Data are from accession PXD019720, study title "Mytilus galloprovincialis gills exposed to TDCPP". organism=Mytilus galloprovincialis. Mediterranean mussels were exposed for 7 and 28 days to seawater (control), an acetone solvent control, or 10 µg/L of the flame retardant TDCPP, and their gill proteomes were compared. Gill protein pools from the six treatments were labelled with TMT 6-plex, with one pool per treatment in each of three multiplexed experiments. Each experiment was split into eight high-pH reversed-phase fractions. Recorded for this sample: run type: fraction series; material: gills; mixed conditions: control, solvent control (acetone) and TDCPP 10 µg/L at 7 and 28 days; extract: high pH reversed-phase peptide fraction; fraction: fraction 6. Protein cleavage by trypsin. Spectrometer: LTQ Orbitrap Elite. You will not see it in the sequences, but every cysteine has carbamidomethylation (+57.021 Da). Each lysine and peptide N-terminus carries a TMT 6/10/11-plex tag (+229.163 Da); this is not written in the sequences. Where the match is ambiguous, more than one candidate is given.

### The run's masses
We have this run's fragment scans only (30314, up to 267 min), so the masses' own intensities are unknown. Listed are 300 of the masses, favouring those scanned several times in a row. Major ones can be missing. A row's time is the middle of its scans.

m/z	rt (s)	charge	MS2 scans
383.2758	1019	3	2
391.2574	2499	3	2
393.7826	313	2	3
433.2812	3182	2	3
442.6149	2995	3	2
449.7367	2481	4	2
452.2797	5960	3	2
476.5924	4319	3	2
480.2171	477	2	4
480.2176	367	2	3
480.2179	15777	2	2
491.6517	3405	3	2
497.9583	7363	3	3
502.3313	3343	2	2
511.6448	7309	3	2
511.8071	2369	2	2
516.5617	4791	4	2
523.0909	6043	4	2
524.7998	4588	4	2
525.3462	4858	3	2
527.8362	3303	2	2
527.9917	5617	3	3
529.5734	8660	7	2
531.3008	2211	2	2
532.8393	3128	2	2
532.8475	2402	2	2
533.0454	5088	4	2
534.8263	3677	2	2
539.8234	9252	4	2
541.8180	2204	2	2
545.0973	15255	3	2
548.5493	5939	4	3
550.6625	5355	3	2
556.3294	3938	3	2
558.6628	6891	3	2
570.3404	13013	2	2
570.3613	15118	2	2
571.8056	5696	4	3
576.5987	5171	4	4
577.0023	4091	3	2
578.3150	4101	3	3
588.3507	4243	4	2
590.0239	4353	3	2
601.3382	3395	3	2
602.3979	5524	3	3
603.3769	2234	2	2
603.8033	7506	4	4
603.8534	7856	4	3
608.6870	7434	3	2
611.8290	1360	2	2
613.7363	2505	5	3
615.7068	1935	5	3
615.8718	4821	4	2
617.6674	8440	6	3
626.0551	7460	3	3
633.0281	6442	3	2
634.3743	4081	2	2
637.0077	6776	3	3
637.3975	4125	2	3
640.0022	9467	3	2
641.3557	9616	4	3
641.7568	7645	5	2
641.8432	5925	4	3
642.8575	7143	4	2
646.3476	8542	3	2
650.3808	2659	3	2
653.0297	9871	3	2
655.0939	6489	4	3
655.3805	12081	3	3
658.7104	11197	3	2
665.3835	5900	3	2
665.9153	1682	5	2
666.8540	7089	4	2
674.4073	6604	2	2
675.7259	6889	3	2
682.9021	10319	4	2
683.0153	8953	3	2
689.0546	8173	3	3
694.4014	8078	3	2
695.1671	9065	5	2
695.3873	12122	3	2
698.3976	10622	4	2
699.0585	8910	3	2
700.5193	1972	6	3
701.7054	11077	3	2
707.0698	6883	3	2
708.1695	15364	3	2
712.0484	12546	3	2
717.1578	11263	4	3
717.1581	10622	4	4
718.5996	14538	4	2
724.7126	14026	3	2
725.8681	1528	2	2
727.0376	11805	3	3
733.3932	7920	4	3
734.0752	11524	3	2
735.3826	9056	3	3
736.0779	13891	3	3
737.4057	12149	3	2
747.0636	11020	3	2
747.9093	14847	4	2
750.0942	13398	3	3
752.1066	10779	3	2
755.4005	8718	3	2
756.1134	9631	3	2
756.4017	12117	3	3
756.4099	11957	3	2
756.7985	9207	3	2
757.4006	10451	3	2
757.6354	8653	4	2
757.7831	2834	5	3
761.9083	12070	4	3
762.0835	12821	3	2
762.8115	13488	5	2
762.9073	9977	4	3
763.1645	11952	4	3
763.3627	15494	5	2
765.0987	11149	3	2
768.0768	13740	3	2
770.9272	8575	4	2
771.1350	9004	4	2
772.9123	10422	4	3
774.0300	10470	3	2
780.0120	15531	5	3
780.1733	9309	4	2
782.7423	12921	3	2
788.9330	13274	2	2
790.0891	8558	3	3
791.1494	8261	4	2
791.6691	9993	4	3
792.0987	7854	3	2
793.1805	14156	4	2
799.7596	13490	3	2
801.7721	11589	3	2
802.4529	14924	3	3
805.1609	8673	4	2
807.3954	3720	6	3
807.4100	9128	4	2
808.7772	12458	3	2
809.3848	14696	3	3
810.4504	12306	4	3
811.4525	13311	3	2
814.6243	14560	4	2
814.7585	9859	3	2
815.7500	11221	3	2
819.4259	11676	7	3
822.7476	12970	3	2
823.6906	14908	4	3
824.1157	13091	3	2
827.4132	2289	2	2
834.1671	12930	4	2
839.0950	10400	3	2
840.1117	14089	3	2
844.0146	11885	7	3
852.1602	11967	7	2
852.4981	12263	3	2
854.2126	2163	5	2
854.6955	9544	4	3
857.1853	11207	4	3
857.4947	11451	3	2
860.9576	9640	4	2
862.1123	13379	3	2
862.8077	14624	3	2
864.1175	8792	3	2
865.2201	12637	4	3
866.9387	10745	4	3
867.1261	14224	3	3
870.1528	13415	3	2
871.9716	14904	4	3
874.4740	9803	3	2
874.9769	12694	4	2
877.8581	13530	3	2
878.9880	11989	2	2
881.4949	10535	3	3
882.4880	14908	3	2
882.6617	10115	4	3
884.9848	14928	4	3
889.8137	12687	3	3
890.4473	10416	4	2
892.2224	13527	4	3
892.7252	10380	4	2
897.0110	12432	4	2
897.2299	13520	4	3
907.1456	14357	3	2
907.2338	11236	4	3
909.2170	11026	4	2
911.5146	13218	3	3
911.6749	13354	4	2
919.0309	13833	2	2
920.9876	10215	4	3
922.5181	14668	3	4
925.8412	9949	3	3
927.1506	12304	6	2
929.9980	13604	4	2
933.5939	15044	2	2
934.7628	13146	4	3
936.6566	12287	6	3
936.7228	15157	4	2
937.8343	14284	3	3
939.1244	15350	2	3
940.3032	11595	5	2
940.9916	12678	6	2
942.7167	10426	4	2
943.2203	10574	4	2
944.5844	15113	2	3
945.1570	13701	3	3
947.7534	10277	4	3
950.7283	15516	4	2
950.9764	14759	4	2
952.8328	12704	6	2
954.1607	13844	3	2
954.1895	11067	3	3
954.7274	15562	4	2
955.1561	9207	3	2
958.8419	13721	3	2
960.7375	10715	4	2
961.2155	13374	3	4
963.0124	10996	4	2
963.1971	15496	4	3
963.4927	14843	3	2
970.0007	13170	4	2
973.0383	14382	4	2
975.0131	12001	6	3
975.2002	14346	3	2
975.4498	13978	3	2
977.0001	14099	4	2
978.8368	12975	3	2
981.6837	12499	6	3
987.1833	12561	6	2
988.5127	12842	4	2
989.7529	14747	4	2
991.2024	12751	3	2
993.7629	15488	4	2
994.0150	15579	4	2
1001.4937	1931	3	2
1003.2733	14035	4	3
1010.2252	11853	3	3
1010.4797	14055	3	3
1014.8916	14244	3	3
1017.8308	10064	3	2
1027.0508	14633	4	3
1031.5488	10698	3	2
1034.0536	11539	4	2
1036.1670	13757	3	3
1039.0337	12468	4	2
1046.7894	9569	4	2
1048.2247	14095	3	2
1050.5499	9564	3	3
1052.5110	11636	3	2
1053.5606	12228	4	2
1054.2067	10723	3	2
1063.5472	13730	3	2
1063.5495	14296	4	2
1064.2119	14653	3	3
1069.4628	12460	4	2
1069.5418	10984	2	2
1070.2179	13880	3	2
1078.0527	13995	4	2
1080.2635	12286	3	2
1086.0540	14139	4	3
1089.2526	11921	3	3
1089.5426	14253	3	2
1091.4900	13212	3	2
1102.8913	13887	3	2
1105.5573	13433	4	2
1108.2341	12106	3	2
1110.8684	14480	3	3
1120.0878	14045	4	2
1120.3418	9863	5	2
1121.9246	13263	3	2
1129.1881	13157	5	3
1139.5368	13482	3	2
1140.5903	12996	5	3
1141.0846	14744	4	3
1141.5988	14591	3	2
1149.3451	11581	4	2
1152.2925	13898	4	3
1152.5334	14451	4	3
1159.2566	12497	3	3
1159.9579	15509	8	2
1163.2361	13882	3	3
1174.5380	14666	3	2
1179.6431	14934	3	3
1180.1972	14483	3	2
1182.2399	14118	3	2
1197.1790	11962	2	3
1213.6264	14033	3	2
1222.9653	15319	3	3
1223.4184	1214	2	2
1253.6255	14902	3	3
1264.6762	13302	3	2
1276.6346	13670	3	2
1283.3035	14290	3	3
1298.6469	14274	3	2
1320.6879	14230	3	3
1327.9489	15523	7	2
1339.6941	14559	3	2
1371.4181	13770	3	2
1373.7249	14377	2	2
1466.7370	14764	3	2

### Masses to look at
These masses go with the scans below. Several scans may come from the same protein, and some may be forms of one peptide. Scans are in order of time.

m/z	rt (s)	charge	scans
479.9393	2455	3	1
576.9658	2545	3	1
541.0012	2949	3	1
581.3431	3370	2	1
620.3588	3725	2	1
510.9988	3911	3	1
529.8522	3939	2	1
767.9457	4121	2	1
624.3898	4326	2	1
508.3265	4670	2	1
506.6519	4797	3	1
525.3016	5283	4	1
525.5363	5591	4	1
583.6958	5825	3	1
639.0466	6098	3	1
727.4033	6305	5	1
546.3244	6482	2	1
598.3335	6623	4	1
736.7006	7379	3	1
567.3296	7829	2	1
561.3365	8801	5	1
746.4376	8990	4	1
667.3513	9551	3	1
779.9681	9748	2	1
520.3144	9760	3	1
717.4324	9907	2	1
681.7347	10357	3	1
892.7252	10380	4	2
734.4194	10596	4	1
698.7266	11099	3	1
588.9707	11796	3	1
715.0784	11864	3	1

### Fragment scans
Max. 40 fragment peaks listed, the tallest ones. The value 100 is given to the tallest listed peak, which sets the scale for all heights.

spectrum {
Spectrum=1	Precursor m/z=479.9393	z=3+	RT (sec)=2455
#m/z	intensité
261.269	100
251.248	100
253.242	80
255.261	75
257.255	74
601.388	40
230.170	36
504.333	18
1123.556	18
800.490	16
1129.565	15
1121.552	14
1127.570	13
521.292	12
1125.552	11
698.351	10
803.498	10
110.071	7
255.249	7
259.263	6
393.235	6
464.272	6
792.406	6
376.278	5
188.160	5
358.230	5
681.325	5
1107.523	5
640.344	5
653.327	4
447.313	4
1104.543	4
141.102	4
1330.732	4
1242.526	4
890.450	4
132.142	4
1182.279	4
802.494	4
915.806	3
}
Likeliest peptide: YAGCRPGAK, high
Interpreted peaks: 376.278 = y1; 447.313 = y2; 504.333 = y3; 601.388 = y4; 393.235 = b1; 464.272 = b2; 521.292 = b3; 681.325 = b4; 653.327 = a4; 230.170 = cleaved tag

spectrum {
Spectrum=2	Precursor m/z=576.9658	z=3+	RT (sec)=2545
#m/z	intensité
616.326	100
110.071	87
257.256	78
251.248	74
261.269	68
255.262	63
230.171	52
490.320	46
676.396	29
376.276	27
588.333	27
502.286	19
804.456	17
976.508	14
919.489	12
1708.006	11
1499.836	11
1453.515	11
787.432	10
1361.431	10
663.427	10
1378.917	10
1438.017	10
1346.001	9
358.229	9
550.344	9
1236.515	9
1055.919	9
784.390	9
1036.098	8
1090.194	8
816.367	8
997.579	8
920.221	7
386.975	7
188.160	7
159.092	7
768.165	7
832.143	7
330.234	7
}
Likeliest peptide: QSGNHGDQWNK, very high
Interpreted peaks: 376.276 = y1; 490.320 = y2; 676.396 = y3; 804.456 = y4; 919.489 = y5; 976.508 = y6; 358.229 = b1; 502.286 = b3; 616.326 = b4; 787.432 = y4-NH3; 330.234 = a1; 588.333 = a4; 110.071 = H immonium; 159.092 = W immonium; 230.171 = cleaved tag

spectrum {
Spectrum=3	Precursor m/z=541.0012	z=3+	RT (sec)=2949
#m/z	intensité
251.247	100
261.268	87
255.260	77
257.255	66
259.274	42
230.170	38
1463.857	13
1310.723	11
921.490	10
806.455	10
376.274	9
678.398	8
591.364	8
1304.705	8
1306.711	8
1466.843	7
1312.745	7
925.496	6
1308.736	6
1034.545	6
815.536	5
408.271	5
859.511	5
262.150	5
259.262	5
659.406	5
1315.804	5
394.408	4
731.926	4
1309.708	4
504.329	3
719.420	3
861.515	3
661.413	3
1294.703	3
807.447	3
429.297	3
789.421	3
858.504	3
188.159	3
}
Likeliest peptide: KLDQSSQK, high
Interpreted peaks: 376.274 = y1; 504.329 = y2; 591.364 = y3; 678.398 = y4; 806.455 = y5; 815.536 = b3; 408.271 = b3++; 789.421 = y5-NH3; 230.170 = cleaved tag

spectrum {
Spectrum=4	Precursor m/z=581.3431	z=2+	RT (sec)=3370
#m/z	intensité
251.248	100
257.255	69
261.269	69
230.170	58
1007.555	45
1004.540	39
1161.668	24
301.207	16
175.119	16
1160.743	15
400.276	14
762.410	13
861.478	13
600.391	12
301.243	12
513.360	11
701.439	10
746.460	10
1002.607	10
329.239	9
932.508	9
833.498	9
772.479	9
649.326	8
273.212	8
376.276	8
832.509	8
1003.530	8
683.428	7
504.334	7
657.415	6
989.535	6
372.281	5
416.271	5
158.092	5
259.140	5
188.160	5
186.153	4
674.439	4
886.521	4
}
Likeliest peptide: AVLSTANTR, very high
Interpreted peaks: 175.119 = y1; 649.326 = y6; 762.410 = y7; 861.478 = y8; 301.207 = b1; 400.276 = b2; 513.360 = b3; 600.391 = b4; 701.439 = b5; 772.479 = b6; 886.521 = b7; 158.092 = y1-NH3; 259.140 = y2-NH3; 683.428 = b5-H2O; 273.212 = a1; 372.281 = a2; 230.170 = cleaved tag

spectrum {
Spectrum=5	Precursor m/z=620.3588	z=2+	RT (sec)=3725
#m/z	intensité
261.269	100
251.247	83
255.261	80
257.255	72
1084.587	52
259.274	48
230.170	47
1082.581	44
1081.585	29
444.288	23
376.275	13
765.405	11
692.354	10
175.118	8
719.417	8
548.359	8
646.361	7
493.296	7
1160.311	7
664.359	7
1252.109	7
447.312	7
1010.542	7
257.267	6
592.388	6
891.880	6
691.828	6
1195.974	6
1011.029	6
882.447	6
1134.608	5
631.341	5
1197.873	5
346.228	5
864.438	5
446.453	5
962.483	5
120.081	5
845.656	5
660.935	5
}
Likeliest peptide: GSFGNTAK, high
Interpreted peaks: 376.275 = y1; 447.312 = y2; 548.359 = y3; 719.417 = y5; 692.354 = b5; 864.438 = b7; 346.228 = a2; 493.296 = a3; 664.359 = a5; 120.081 = F immonium; 230.170 = cleaved tag

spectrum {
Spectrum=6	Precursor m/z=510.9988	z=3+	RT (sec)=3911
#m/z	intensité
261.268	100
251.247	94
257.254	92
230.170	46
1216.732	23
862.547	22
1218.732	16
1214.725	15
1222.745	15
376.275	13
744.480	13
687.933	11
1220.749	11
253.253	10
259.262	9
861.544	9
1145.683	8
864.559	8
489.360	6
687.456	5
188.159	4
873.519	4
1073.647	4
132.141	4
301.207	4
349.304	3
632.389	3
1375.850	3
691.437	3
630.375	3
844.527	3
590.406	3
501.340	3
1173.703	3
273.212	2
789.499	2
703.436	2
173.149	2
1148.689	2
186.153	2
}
Likeliest peptide: AKEGPTLK, high
Interpreted peaks: 376.275 = y1; 489.360 = y2; 590.406 = y3; 687.456 = y4; 744.480 = y5; 873.519 = y6; 301.207 = b1; 844.527 = b4; 273.212 = a1; 230.170 = cleaved tag

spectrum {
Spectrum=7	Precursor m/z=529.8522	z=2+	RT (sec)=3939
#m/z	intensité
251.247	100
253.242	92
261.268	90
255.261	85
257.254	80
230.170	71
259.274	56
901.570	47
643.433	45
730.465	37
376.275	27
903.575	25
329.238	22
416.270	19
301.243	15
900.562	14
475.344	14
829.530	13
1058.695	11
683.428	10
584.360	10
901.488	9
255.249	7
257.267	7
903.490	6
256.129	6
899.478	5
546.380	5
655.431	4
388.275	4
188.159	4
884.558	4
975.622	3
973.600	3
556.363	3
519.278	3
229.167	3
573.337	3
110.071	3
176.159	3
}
Likeliest peptide: no peptide assigned

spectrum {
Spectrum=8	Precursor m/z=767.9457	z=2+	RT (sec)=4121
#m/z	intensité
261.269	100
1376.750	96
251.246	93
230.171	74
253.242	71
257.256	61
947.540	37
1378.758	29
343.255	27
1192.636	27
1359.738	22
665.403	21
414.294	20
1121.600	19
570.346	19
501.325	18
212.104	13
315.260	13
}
Likeliest peptide: LASSPNATTSK, very high
Interpreted peaks: 665.403 = y4; 947.540 = y7; 1121.600 = y9; 1192.636 = y10; 343.255 = b1; 414.294 = b2; 501.325 = b3; 570.346 = b4-H2O; 315.260 = a1; 230.171 = cleaved tag

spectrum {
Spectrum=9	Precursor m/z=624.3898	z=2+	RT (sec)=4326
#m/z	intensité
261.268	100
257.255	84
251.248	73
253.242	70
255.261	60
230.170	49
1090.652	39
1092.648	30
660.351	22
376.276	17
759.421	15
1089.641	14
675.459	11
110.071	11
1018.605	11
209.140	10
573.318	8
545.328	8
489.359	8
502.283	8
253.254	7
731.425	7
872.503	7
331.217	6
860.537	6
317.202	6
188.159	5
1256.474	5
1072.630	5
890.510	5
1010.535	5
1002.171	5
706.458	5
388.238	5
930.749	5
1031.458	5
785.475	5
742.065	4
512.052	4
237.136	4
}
Likeliest peptide: SANASVLK, high
Interpreted peaks: 376.276 = y1; 489.359 = y2; 675.459 = y4; 860.537 = y6; 317.202 = b1; 388.238 = b2; 502.283 = b3; 573.318 = b4; 660.351 = b5; 759.421 = b6; 872.503 = b7; 545.328 = a4; 731.425 = a6; 230.170 = cleaved tag

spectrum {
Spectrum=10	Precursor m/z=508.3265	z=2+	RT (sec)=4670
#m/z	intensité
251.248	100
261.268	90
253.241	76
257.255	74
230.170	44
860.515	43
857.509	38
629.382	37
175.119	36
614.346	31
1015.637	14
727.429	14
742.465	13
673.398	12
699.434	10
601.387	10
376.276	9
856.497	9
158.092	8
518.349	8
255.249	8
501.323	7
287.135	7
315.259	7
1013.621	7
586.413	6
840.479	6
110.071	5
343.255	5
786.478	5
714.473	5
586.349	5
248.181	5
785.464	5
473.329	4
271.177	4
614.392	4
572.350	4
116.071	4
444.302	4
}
Likeliest peptide: LTGQIVR, high
Interpreted peaks: 175.119 = y1; 572.350 = y5; 673.398 = y6; 343.255 = b1; 444.302 = b2; 501.323 = b3; 629.382 = b4; 742.465 = b5; 158.092 = y1-NH3; 315.259 = a1; 473.329 = a3; 601.387 = a4; 714.473 = a5; 230.170 = cleaved tag

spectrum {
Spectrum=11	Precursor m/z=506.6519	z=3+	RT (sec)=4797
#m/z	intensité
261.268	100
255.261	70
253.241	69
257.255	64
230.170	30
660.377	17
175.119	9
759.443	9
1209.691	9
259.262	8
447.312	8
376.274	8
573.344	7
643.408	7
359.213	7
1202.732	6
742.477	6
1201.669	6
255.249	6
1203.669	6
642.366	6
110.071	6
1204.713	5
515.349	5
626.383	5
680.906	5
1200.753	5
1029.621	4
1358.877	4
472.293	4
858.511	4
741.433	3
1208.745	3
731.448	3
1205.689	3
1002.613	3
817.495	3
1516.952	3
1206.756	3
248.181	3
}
Likeliest peptide: ELTSVVQKR, very high
Interpreted peaks: 175.119 = y1; 359.213 = b1; 472.293 = b2; 573.344 = b3; 660.377 = b4; 759.443 = b5; 858.511 = b6; 515.349 = y2-NH3; 643.408 = y3-NH3; 742.477 = y4-NH3; 1029.621 = y7-NH3; 642.366 = b4-H2O; 741.433 = b5-H2O; 731.448 = a5; 230.170 = cleaved tag

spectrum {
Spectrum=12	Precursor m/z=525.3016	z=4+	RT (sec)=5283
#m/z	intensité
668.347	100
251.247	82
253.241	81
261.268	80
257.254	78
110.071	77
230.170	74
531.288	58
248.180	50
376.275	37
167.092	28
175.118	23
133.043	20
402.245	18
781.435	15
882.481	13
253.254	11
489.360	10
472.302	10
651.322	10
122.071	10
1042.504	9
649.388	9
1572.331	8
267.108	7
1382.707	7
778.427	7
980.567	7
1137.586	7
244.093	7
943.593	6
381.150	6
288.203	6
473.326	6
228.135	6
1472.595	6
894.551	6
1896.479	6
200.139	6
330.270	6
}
Likeliest peptide: KLENLCTIHENIR, very high
Interpreted peaks: 175.118 = y1; 288.203 = y2; 402.245 = y3; 531.288 = y4; 668.347 = y5; 781.435 = y6; 882.481 = y7; 1042.504 = y8; 943.593 = b4; 472.302 = b4++; 651.322 = y5-NH3; 1137.586 = y9-H2O; 381.150 = int(HEN); 110.071 = H immonium; 133.043 = C(cam) immonium; 230.170 = cleaved tag

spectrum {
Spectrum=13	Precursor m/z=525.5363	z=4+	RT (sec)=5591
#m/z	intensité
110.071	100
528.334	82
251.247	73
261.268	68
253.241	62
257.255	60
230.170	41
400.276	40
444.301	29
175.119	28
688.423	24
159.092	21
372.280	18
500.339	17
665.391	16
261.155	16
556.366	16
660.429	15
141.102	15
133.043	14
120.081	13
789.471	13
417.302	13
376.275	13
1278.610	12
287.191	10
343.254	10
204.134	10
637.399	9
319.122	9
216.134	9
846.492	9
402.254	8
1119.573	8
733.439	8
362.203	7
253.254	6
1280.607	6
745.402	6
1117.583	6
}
Likeliest peptide: GLQHCWNVIDKDR, high
Interpreted peaks: 175.119 = y1; 287.191 = b1; 400.276 = b2; 528.334 = b3; 665.391 = b4; 745.402 = y4-NH3; 372.280 = a2; 500.339 = a3; 637.399 = a4; 110.071 = H immonium; 133.043 = C(cam) immonium; 159.092 = W immonium; 230.170 = cleaved tag

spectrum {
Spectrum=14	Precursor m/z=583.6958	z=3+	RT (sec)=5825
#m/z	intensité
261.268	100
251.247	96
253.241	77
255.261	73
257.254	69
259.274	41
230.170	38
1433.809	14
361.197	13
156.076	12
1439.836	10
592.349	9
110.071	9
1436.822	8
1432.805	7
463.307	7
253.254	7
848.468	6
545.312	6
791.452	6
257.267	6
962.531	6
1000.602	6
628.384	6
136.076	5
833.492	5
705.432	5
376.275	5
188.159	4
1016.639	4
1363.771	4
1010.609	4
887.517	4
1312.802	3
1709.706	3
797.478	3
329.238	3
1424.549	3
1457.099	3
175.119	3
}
Likeliest peptide: SLKEQLESK, high
Interpreted peaks: 376.275 = y1; 463.307 = y2; 592.349 = y3; 705.432 = y4; 833.492 = y5; 962.531 = y6; 230.170 = cleaved tag

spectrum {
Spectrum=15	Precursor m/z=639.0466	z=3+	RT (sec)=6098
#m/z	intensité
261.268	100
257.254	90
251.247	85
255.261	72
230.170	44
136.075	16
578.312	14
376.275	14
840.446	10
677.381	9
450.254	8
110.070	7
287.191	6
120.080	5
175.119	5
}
Likeliest peptide: GYQVYLNDKK, very high
Interpreted peaks: 376.275 = y1; 287.191 = b1; 450.254 = b2; 578.312 = b3; 677.381 = b4; 840.446 = b5; 136.075 = Y immonium; 230.170 = cleaved tag

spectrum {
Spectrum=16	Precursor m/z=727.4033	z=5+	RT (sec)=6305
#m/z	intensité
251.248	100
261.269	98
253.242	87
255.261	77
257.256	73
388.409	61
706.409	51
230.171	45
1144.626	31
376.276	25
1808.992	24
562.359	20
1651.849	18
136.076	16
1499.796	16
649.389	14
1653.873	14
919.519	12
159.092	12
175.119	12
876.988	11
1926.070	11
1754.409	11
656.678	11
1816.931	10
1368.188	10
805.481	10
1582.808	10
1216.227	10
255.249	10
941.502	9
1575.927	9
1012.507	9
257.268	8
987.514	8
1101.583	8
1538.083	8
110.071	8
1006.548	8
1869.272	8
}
Likeliest peptide: KEEDKDTQYGPGPSLRPQNVGSWK, high
Interpreted peaks: 376.276 = y1; 562.359 = y2; 649.389 = y3; 706.409 = y4; 805.481 = y5; 919.519 = y6; 1144.626 = y8; 1808.992 = y15; 941.502 = b10++; 1101.583 = b14-H2O++; 136.076 = Y immonium; 159.092 = W immonium; 230.171 = cleaved tag

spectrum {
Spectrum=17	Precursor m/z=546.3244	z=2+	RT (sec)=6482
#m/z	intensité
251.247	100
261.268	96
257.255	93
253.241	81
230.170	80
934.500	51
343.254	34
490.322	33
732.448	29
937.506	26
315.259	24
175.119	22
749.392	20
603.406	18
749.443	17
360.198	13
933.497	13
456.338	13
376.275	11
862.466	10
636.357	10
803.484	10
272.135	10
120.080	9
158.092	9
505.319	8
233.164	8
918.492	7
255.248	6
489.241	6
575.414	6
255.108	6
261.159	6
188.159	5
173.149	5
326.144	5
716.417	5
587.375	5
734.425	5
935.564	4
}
Likeliest peptide: LFIEANR, very high
Interpreted peaks: 175.119 = y1; 360.198 = y3; 489.241 = y4; 749.392 = y6; 343.254 = b1; 490.322 = b2; 603.406 = b3; 732.448 = b4; 803.484 = b5; 158.092 = y1-NH3; 272.135 = y2-NH3; 315.259 = a1; 575.414 = a3; 120.080 = F immonium; 230.170 = cleaved tag

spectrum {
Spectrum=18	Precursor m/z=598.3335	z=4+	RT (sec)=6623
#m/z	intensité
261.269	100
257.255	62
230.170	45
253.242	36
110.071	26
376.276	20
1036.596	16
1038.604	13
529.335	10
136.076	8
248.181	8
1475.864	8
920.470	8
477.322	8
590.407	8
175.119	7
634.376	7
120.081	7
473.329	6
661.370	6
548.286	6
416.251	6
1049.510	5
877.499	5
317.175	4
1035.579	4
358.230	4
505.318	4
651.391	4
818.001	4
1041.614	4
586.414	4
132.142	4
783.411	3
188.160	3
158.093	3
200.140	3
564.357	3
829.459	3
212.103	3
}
Likeliest peptide: LYQVNKHECVILMER, high
Interpreted peaks: 175.119 = y1; 548.286 = y4; 661.370 = y5; 920.470 = y7; 1049.510 = y8; 634.376 = b3; 158.093 = y1-NH3; 110.071 = H immonium; 136.076 = Y immonium; 230.170 = cleaved tag

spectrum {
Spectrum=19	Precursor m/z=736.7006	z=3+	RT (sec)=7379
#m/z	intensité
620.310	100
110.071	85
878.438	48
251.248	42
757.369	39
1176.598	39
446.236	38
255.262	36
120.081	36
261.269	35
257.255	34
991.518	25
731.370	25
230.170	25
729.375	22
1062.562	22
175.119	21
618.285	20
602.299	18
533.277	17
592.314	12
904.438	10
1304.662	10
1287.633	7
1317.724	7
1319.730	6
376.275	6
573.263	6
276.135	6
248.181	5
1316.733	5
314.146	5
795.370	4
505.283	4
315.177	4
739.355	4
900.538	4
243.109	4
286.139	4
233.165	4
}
Likeliest peptide: DTSSHFQNALFLGDAAER, very high
Interpreted peaks: 175.119 = y1; 446.236 = y4; 618.285 = y6; 731.370 = y7; 878.438 = y8; 991.518 = y9; 1062.562 = y10; 1176.598 = y11; 1304.662 = y12; 533.277 = b3; 620.310 = b4; 757.369 = b5; 904.438 = b6; 1287.633 = y12-NH3; 602.299 = b4-H2O; 505.283 = a3; 592.314 = a4; 729.375 = a5; 243.109 = int(QN); 276.135 = int(FQ); 286.139 = int(LGD); 314.146 = int(QNA); 110.071 = H immonium; 120.081 = F immonium; 230.170 = cleaved tag

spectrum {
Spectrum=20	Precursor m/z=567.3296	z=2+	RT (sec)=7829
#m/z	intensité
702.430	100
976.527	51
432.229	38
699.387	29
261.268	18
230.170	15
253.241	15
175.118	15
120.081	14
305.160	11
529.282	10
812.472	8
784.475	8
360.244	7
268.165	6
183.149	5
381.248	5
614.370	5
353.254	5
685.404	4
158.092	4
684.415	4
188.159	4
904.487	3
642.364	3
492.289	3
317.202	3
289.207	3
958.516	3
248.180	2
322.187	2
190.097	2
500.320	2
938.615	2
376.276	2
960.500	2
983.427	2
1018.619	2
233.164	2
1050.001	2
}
Likeliest peptide: SDPIGLFR, very high
Interpreted peaks: 175.118 = y1; 322.187 = y2; 492.289 = y4; 702.430 = y6; 317.202 = b1; 432.229 = b2; 529.282 = b3; 642.364 = b4; 699.387 = b5; 812.472 = b6; 158.092 = y1-NH3; 305.160 = y2-NH3; 685.404 = y6-NH3; 289.207 = a1; 614.370 = a4; 784.475 = a6; 268.165 = int(PIG); 381.248 = int(PIGL); 120.081 = F immonium; 230.170 = cleaved tag

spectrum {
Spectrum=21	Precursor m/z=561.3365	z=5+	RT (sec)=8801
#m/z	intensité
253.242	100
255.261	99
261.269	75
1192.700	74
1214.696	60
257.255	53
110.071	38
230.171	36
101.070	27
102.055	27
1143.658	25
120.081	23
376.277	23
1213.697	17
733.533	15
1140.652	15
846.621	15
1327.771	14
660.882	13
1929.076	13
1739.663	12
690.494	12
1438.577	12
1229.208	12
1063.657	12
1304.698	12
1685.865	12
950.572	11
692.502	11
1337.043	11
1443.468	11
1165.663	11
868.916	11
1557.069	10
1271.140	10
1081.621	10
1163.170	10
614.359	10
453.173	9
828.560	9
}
Likeliest peptide: KESFLEQIADEAHLKK, high
Interpreted peaks: 376.277 = y1; 733.533 = y2; 846.621 = y3; 950.572 = b4; 1063.657 = b5; 1192.700 = b6; 660.882 = b7++; 453.173 = int(DEAH); 101.070 = Q immonium; 102.055 = E immonium; 110.071 = H immonium; 120.081 = F immonium; 230.171 = cleaved tag

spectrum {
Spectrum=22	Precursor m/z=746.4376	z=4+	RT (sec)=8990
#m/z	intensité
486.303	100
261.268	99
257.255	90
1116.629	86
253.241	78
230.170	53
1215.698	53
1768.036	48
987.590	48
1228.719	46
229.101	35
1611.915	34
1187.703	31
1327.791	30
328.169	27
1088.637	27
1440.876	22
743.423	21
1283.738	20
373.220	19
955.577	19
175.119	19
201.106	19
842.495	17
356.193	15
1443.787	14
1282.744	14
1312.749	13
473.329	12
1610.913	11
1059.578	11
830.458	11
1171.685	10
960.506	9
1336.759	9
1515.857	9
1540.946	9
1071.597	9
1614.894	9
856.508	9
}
Likeliest peptide: VKDADEVPMVLVGNKVDLPTR, very high
Interpreted peaks: 175.119 = y1; 373.220 = y3; 486.303 = y4; 1228.719 = y9; 1327.791 = y10; 1440.876 = y11; 1768.036 = y14; 987.590 = b5; 1116.629 = b6; 1215.698 = b7; 1312.749 = b8; 1443.787 = b9; 356.193 = y3-NH3; 1088.637 = a6; 1187.703 = a7; 201.106 = int(PM-CO); 229.101 = int(PM); 328.169 = int(VPM); 230.170 = cleaved tag

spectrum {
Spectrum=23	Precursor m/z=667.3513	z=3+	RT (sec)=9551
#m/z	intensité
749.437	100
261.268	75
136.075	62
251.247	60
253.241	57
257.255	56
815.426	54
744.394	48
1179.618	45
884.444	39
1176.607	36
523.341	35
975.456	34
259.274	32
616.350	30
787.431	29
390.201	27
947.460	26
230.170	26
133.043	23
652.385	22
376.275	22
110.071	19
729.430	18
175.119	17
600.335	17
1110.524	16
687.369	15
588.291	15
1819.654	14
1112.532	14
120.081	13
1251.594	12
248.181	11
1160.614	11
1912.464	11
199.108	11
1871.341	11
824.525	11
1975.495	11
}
Likeliest peptide: CPLSGACYLPEFK, very high
Interpreted peaks: 376.275 = y1; 523.341 = y2; 652.385 = y3; 749.437 = y4; 390.201 = b1; 600.335 = b3; 687.369 = b4; 744.394 = b5; 815.426 = b6; 975.456 = b7; 1251.594 = b9; 787.431 = a6; 947.460 = a7; 120.081 = F immonium; 133.043 = C(cam) immonium; 136.075 = Y immonium; 230.170 = cleaved tag

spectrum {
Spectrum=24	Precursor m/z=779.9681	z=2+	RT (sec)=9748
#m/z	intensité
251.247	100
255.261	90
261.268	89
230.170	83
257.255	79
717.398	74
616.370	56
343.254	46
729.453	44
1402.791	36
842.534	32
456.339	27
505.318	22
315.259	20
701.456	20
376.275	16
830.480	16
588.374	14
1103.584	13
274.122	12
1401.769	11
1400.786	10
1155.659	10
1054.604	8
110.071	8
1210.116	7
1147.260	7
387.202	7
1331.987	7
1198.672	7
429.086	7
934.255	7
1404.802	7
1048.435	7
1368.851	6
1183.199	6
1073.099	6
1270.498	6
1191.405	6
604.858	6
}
Likeliest peptide: LICLLPDEK, very high
Interpreted peaks: 376.275 = y1; 505.318 = y2; 717.398 = y4; 830.480 = y5; 343.254 = b1; 456.339 = b2; 616.370 = b3; 729.453 = b4; 842.534 = b5; 1198.672 = y8-H2O; 315.259 = a1; 588.374 = a3; 701.456 = a4; 230.170 = cleaved tag

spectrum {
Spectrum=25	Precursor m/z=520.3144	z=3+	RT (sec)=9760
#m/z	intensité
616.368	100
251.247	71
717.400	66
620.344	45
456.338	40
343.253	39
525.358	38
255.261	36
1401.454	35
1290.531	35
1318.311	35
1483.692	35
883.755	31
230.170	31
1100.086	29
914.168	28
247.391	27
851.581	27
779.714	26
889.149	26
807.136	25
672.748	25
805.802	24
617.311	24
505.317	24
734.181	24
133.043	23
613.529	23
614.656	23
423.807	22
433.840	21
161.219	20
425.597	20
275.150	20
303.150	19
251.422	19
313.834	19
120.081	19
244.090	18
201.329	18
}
Same neutral mass as scan 24, at another charge and at about the same time. The peaks in common include that scan's b1, b2, b3, y2 and y4.
Likeliest peptide: LICLLPDEK, very high
Interpreted peaks: 505.317 = y2; 620.344 = y3; 717.400 = y4; 343.253 = b1; 456.338 = b2; 616.368 = b3; 133.043 = C(cam) immonium; 230.170 = cleaved tag

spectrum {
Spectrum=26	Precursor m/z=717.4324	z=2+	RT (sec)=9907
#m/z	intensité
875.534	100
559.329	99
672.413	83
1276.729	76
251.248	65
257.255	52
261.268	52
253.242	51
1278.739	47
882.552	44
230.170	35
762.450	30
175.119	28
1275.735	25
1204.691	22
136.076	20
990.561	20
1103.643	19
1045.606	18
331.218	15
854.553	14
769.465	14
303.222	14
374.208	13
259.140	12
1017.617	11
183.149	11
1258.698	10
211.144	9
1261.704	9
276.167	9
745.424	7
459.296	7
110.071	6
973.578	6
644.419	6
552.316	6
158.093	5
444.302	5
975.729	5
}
Likeliest peptide: TLDLPIYITR, very high
Interpreted peaks: 175.119 = y1; 276.167 = y2; 552.316 = y4; 762.450 = y6; 875.534 = y7; 990.561 = y8; 1103.643 = y9; 331.218 = b1; 444.302 = b2; 559.329 = b3; 672.413 = b4; 769.465 = b5; 882.552 = b6; 1045.606 = b7; 158.093 = y1-NH3; 259.140 = y2-NH3; 745.424 = y6-NH3; 303.222 = a1; 644.419 = a4; 854.553 = a6; 1017.617 = a7; 183.149 = int(LP-CO); 211.144 = int(LP); 374.208 = int(PIY); 136.076 = Y immonium; 230.170 = cleaved tag

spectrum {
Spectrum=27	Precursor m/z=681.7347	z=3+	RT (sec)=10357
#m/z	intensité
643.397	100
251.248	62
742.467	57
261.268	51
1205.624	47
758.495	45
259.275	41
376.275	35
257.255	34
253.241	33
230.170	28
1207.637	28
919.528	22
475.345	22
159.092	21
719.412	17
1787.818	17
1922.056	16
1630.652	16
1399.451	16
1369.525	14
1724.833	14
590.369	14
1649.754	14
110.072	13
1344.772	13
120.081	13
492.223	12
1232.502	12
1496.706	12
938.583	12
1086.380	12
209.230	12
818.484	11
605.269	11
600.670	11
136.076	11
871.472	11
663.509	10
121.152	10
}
Likeliest peptide: LTAQVPVWTVEDVK, very high
Interpreted peaks: 376.275 = y1; 475.345 = y2; 590.369 = y3; 719.412 = y4; 818.484 = y5; 919.528 = y6; 643.397 = b4; 742.467 = b5; 938.583 = b7; 159.092 = W immonium; 230.170 = cleaved tag

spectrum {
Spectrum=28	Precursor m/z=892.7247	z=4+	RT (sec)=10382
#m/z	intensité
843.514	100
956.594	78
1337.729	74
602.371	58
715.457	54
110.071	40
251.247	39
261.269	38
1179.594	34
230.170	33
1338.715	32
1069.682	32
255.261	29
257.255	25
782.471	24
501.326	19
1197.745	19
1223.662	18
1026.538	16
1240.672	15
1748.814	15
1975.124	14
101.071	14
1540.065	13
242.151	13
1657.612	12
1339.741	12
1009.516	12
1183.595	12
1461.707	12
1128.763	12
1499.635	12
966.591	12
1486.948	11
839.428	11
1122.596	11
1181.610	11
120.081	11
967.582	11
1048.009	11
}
Likeliest peptide: SALTIQLIQNHFVEEYDPTIEDSYRK, high
Interpreted peaks: 782.471 = y4; 1026.538 = y6; 1240.672 = y8; 1337.729 = y9; 501.326 = b3; 602.371 = b4; 715.457 = b5; 843.514 = b6; 956.594 = b7; 1069.682 = b8; 1197.745 = b9; 1009.516 = y6-NH3; 1122.596 = y7-NH3; 1223.662 = y8-NH3; 242.151 = int(IQ); 101.071 = Q immonium; 110.071 = H immonium; 120.081 = F immonium; 230.170 = cleaved tag

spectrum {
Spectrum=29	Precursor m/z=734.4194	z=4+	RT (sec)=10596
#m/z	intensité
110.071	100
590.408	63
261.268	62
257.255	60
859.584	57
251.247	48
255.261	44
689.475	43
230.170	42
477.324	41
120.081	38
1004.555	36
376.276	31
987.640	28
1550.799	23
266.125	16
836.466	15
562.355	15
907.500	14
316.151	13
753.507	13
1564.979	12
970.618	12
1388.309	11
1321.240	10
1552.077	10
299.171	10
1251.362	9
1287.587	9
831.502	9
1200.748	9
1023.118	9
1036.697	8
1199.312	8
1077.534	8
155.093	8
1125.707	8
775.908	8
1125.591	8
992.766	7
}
Likeliest peptide: EKDFEQVSEFIHQGLVITK, high
Interpreted peaks: 376.276 = y1; 477.324 = y2; 590.408 = y3; 689.475 = y4; 859.584 = y6; 987.640 = y7; 831.502 = b3; 1550.799 = b9; 775.908 = b9++; 970.618 = y7-NH3; 266.125 = int(HQ); 299.171 = int(QGL); 316.151 = int(VSE); 110.071 = H immonium; 120.081 = F immonium; 230.170 = cleaved tag

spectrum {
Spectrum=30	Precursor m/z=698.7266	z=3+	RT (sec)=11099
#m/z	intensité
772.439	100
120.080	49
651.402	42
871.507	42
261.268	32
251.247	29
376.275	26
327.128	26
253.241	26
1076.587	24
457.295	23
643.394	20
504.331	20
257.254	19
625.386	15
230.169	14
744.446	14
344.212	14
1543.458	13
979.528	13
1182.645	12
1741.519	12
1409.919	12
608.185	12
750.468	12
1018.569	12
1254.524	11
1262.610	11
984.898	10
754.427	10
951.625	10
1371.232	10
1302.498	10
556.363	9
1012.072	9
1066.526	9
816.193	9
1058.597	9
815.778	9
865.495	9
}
Likeliest peptide: NLVSEVFPNDVFQK, very high
Interpreted peaks: 376.275 = y1; 504.331 = y2; 651.402 = y3; 750.468 = y4; 865.495 = y5; 979.528 = y6; 1076.587 = y7; 344.212 = b1; 457.295 = b2; 556.363 = b3; 643.394 = b4; 772.439 = b5; 871.507 = b6; 1018.569 = b7; 625.386 = b4-H2O; 754.427 = b5-H2O; 744.446 = a5; 327.128 = int(PND); 120.080 = F immonium; 230.169 = cleaved tag

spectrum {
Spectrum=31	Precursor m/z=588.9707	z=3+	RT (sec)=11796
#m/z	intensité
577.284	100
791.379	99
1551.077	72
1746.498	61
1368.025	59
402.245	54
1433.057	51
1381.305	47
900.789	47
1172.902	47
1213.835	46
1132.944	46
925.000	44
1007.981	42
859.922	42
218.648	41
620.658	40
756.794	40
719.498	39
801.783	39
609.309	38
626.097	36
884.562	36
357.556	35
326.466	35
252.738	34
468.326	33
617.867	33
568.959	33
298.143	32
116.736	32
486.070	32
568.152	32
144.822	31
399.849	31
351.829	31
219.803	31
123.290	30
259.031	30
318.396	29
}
Likeliest peptide: MTDVDCLLWAVGR, high
Interpreted peaks: 402.245 = y4; 577.284 = b3; 791.379 = b5

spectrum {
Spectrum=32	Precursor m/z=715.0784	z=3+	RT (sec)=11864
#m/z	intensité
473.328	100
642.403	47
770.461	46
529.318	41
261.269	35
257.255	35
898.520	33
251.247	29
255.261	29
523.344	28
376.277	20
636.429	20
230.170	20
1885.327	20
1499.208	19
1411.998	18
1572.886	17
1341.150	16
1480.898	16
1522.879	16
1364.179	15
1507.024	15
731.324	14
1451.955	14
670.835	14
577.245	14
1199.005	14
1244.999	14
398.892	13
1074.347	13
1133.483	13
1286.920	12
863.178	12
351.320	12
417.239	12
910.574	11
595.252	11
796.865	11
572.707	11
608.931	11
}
Likeliest peptide: DALIQQLVSMENVPK, high
Interpreted peaks: 376.277 = y1; 473.328 = y2; 529.318 = b3; 642.403 = b4; 770.461 = b5; 898.520 = b6; 230.170 = cleaved tag

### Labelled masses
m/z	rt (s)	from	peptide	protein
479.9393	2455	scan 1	YAGCRPGAK	Fibronectin type-III domain-containing protein (A0A8B6G0F8)
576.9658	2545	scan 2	QSGNHGDQWNK	Metalloendopeptidase (A0A8B6BG18)
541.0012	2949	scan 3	KLDQSSQK	DUF4455 domain-containing protein (A0A8B6C920)
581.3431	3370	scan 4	AVLSTANTR	Metalloendopeptidase (A0A8B6BG18)
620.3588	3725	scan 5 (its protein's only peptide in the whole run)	GSFGNTAK	Huntingtin (A0A8B6GSB0) (rests on one peptide)
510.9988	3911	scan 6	AKEGPTLK	CSD domain-containing protein (A0A8B6EPF3)
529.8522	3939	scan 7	not assigned	-
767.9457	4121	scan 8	LASSPNATTSK	ADP-ribosyl cyclase/cyclic ADP-ribose hydrolase (A0A8B6FBX6)
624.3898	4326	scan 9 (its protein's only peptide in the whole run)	SANASVLK	Rho GTPase-activating protein 8 (A0A8B6DT77) (rests on one peptide)
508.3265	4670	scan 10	LTGQIVR	Fibronectin type-III domain-containing protein (A0A8B6G0F8)
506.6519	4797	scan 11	ELTSVVQKR	40S ribosomal protein S3 (A0A8B6DCE2)
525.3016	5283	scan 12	KLENLCTIHENIR	Coatomer subunit alpha (A0A8B6EAM9)
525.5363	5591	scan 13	GLQHCWNVIDKDR	Fibronectin type-III domain-containing protein (A0A8B6G0F8)
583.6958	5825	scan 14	SLKEQLESK	Coiled-coil domain-containing protein 170 (A0A8B6BSQ3)
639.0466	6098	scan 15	GYQVYLNDKK	Fibronectin type-III domain-containing protein (A0A8B6G0F8)
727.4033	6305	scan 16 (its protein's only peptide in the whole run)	KEEDKDTQYGPGPSLRPQNVGSWK	BAT2 N-terminal domain-containing protein (A0A8B6FTL8) (rests on one peptide)
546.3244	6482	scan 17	LFIEANR	Metalloendopeptidase (A0A8B6BG18)
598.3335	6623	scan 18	LYQVNKHECVILMER	Uncharacterized protein (A0A8B6FPG3)
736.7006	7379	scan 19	DTSSHFQNALFLGDAAER	Coatomer subunit alpha (A0A8B6EAM9)
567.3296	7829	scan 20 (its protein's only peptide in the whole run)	SDPIGLFR	VWFA domain-containing protein (A0A8B6GSG4) (rests on one peptide)
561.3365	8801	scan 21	KESFLEQIADEAHLKK	EF-hand domain-containing protein (A0A8B6FT81)
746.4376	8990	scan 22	VKDADEVPMVLVGNKVDLPTR	small monomeric GTPase (A0A8B6DDK2)
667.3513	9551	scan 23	CPLSGACYLPEFK	Coatomer subunit alpha (A0A8B6EAM9)
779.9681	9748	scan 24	LICLLPDEK	Glutathione reductase (A0A8B6DU33)
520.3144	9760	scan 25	LICLLPDEK	Glutathione reductase (A0A8B6DU33)
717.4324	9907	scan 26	TLDLPIYITR	Coatomer subunit alpha (A0A8B6EAM9)
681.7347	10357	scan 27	LTAQVPVWTVEDVK	ADP-ribosyl cyclase/cyclic ADP-ribose hydrolase (A0A8B6FBX6)
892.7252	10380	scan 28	SALTIQLIQNHFVEEYDPTIEDSYRK	small monomeric GTPase (A0A8B6DDK2)
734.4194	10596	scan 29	EKDFEQVSEFIHQGLVITK	Glycine hydroxymethyltransferase (A0A8B6D9L9)
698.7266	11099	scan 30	NLVSEVFPNDVFQK	Uncharacterized protein (A0A8B6FPG3)
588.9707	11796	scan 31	MTDVDCLLWAVGR	Glutathione reductase (A0A8B6DU33)
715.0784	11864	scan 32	DALIQQLVSMENVPK	Coiled-coil domain-containing protein 170 (A0A8B6BSQ3)

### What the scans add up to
- Scans 1, 10, 13 and 15: 4 peptides of Fibronectin type-III domain-containing protein (MGAL_10B018343, A0A8B6G0F8). These scans cover residues 247-259, 626-634, 915-921 and 1280-1289 of its 2164 residues.
- Scans 2, 4 and 17: 3 peptides of Metalloendopeptidase (MGAL_10B067281, A0A8B6BG18). These scans cover residues 630-640, 653-659 and 824-832 of its 919 residues.
- Scans 8 and 27: 2 peptides of ADP-ribosyl cyclase/cyclic ADP-ribose hydrolase (MGAL_10B056308, A0A8B6FBX6). These scans cover residues 439-449 and 466-479 of its 807 residues.
- Scans 12, 19, 23 and 26: 4 peptides of Coatomer subunit alpha (MGAL_10B085042, A0A8B6EAM9). These scans cover residues 519-531, 565-574, 730-747 and 1186-1198 of its 1225 residues.
- Scans 14 and 32: 2 peptides of Coiled-coil domain-containing protein 170 (MGAL_10B083858, A0A8B6BSQ3). These scans cover residues 105-119 and 597-605 of its 861 residues.
- Scans 18 and 30: 2 peptides of Uncharacterized protein (MGAL_10B040977, A0A8B6FPG3). These scans cover residues 31-44 and 76-90 of its 111 residues.
- Scans 22 and 28: 2 peptides of small monomeric GTPase (MGAL_10B027263, A0A8B6DDK2). These scans cover residues 17-42 and 103-123 of its 184 residues.
- Scans 24, 25 and 31: 2 peptides of Glutathione reductase (MGAL_10B029158, A0A8B6DU33). These scans cover residues 264-276 and 406-414 of its 463 residues.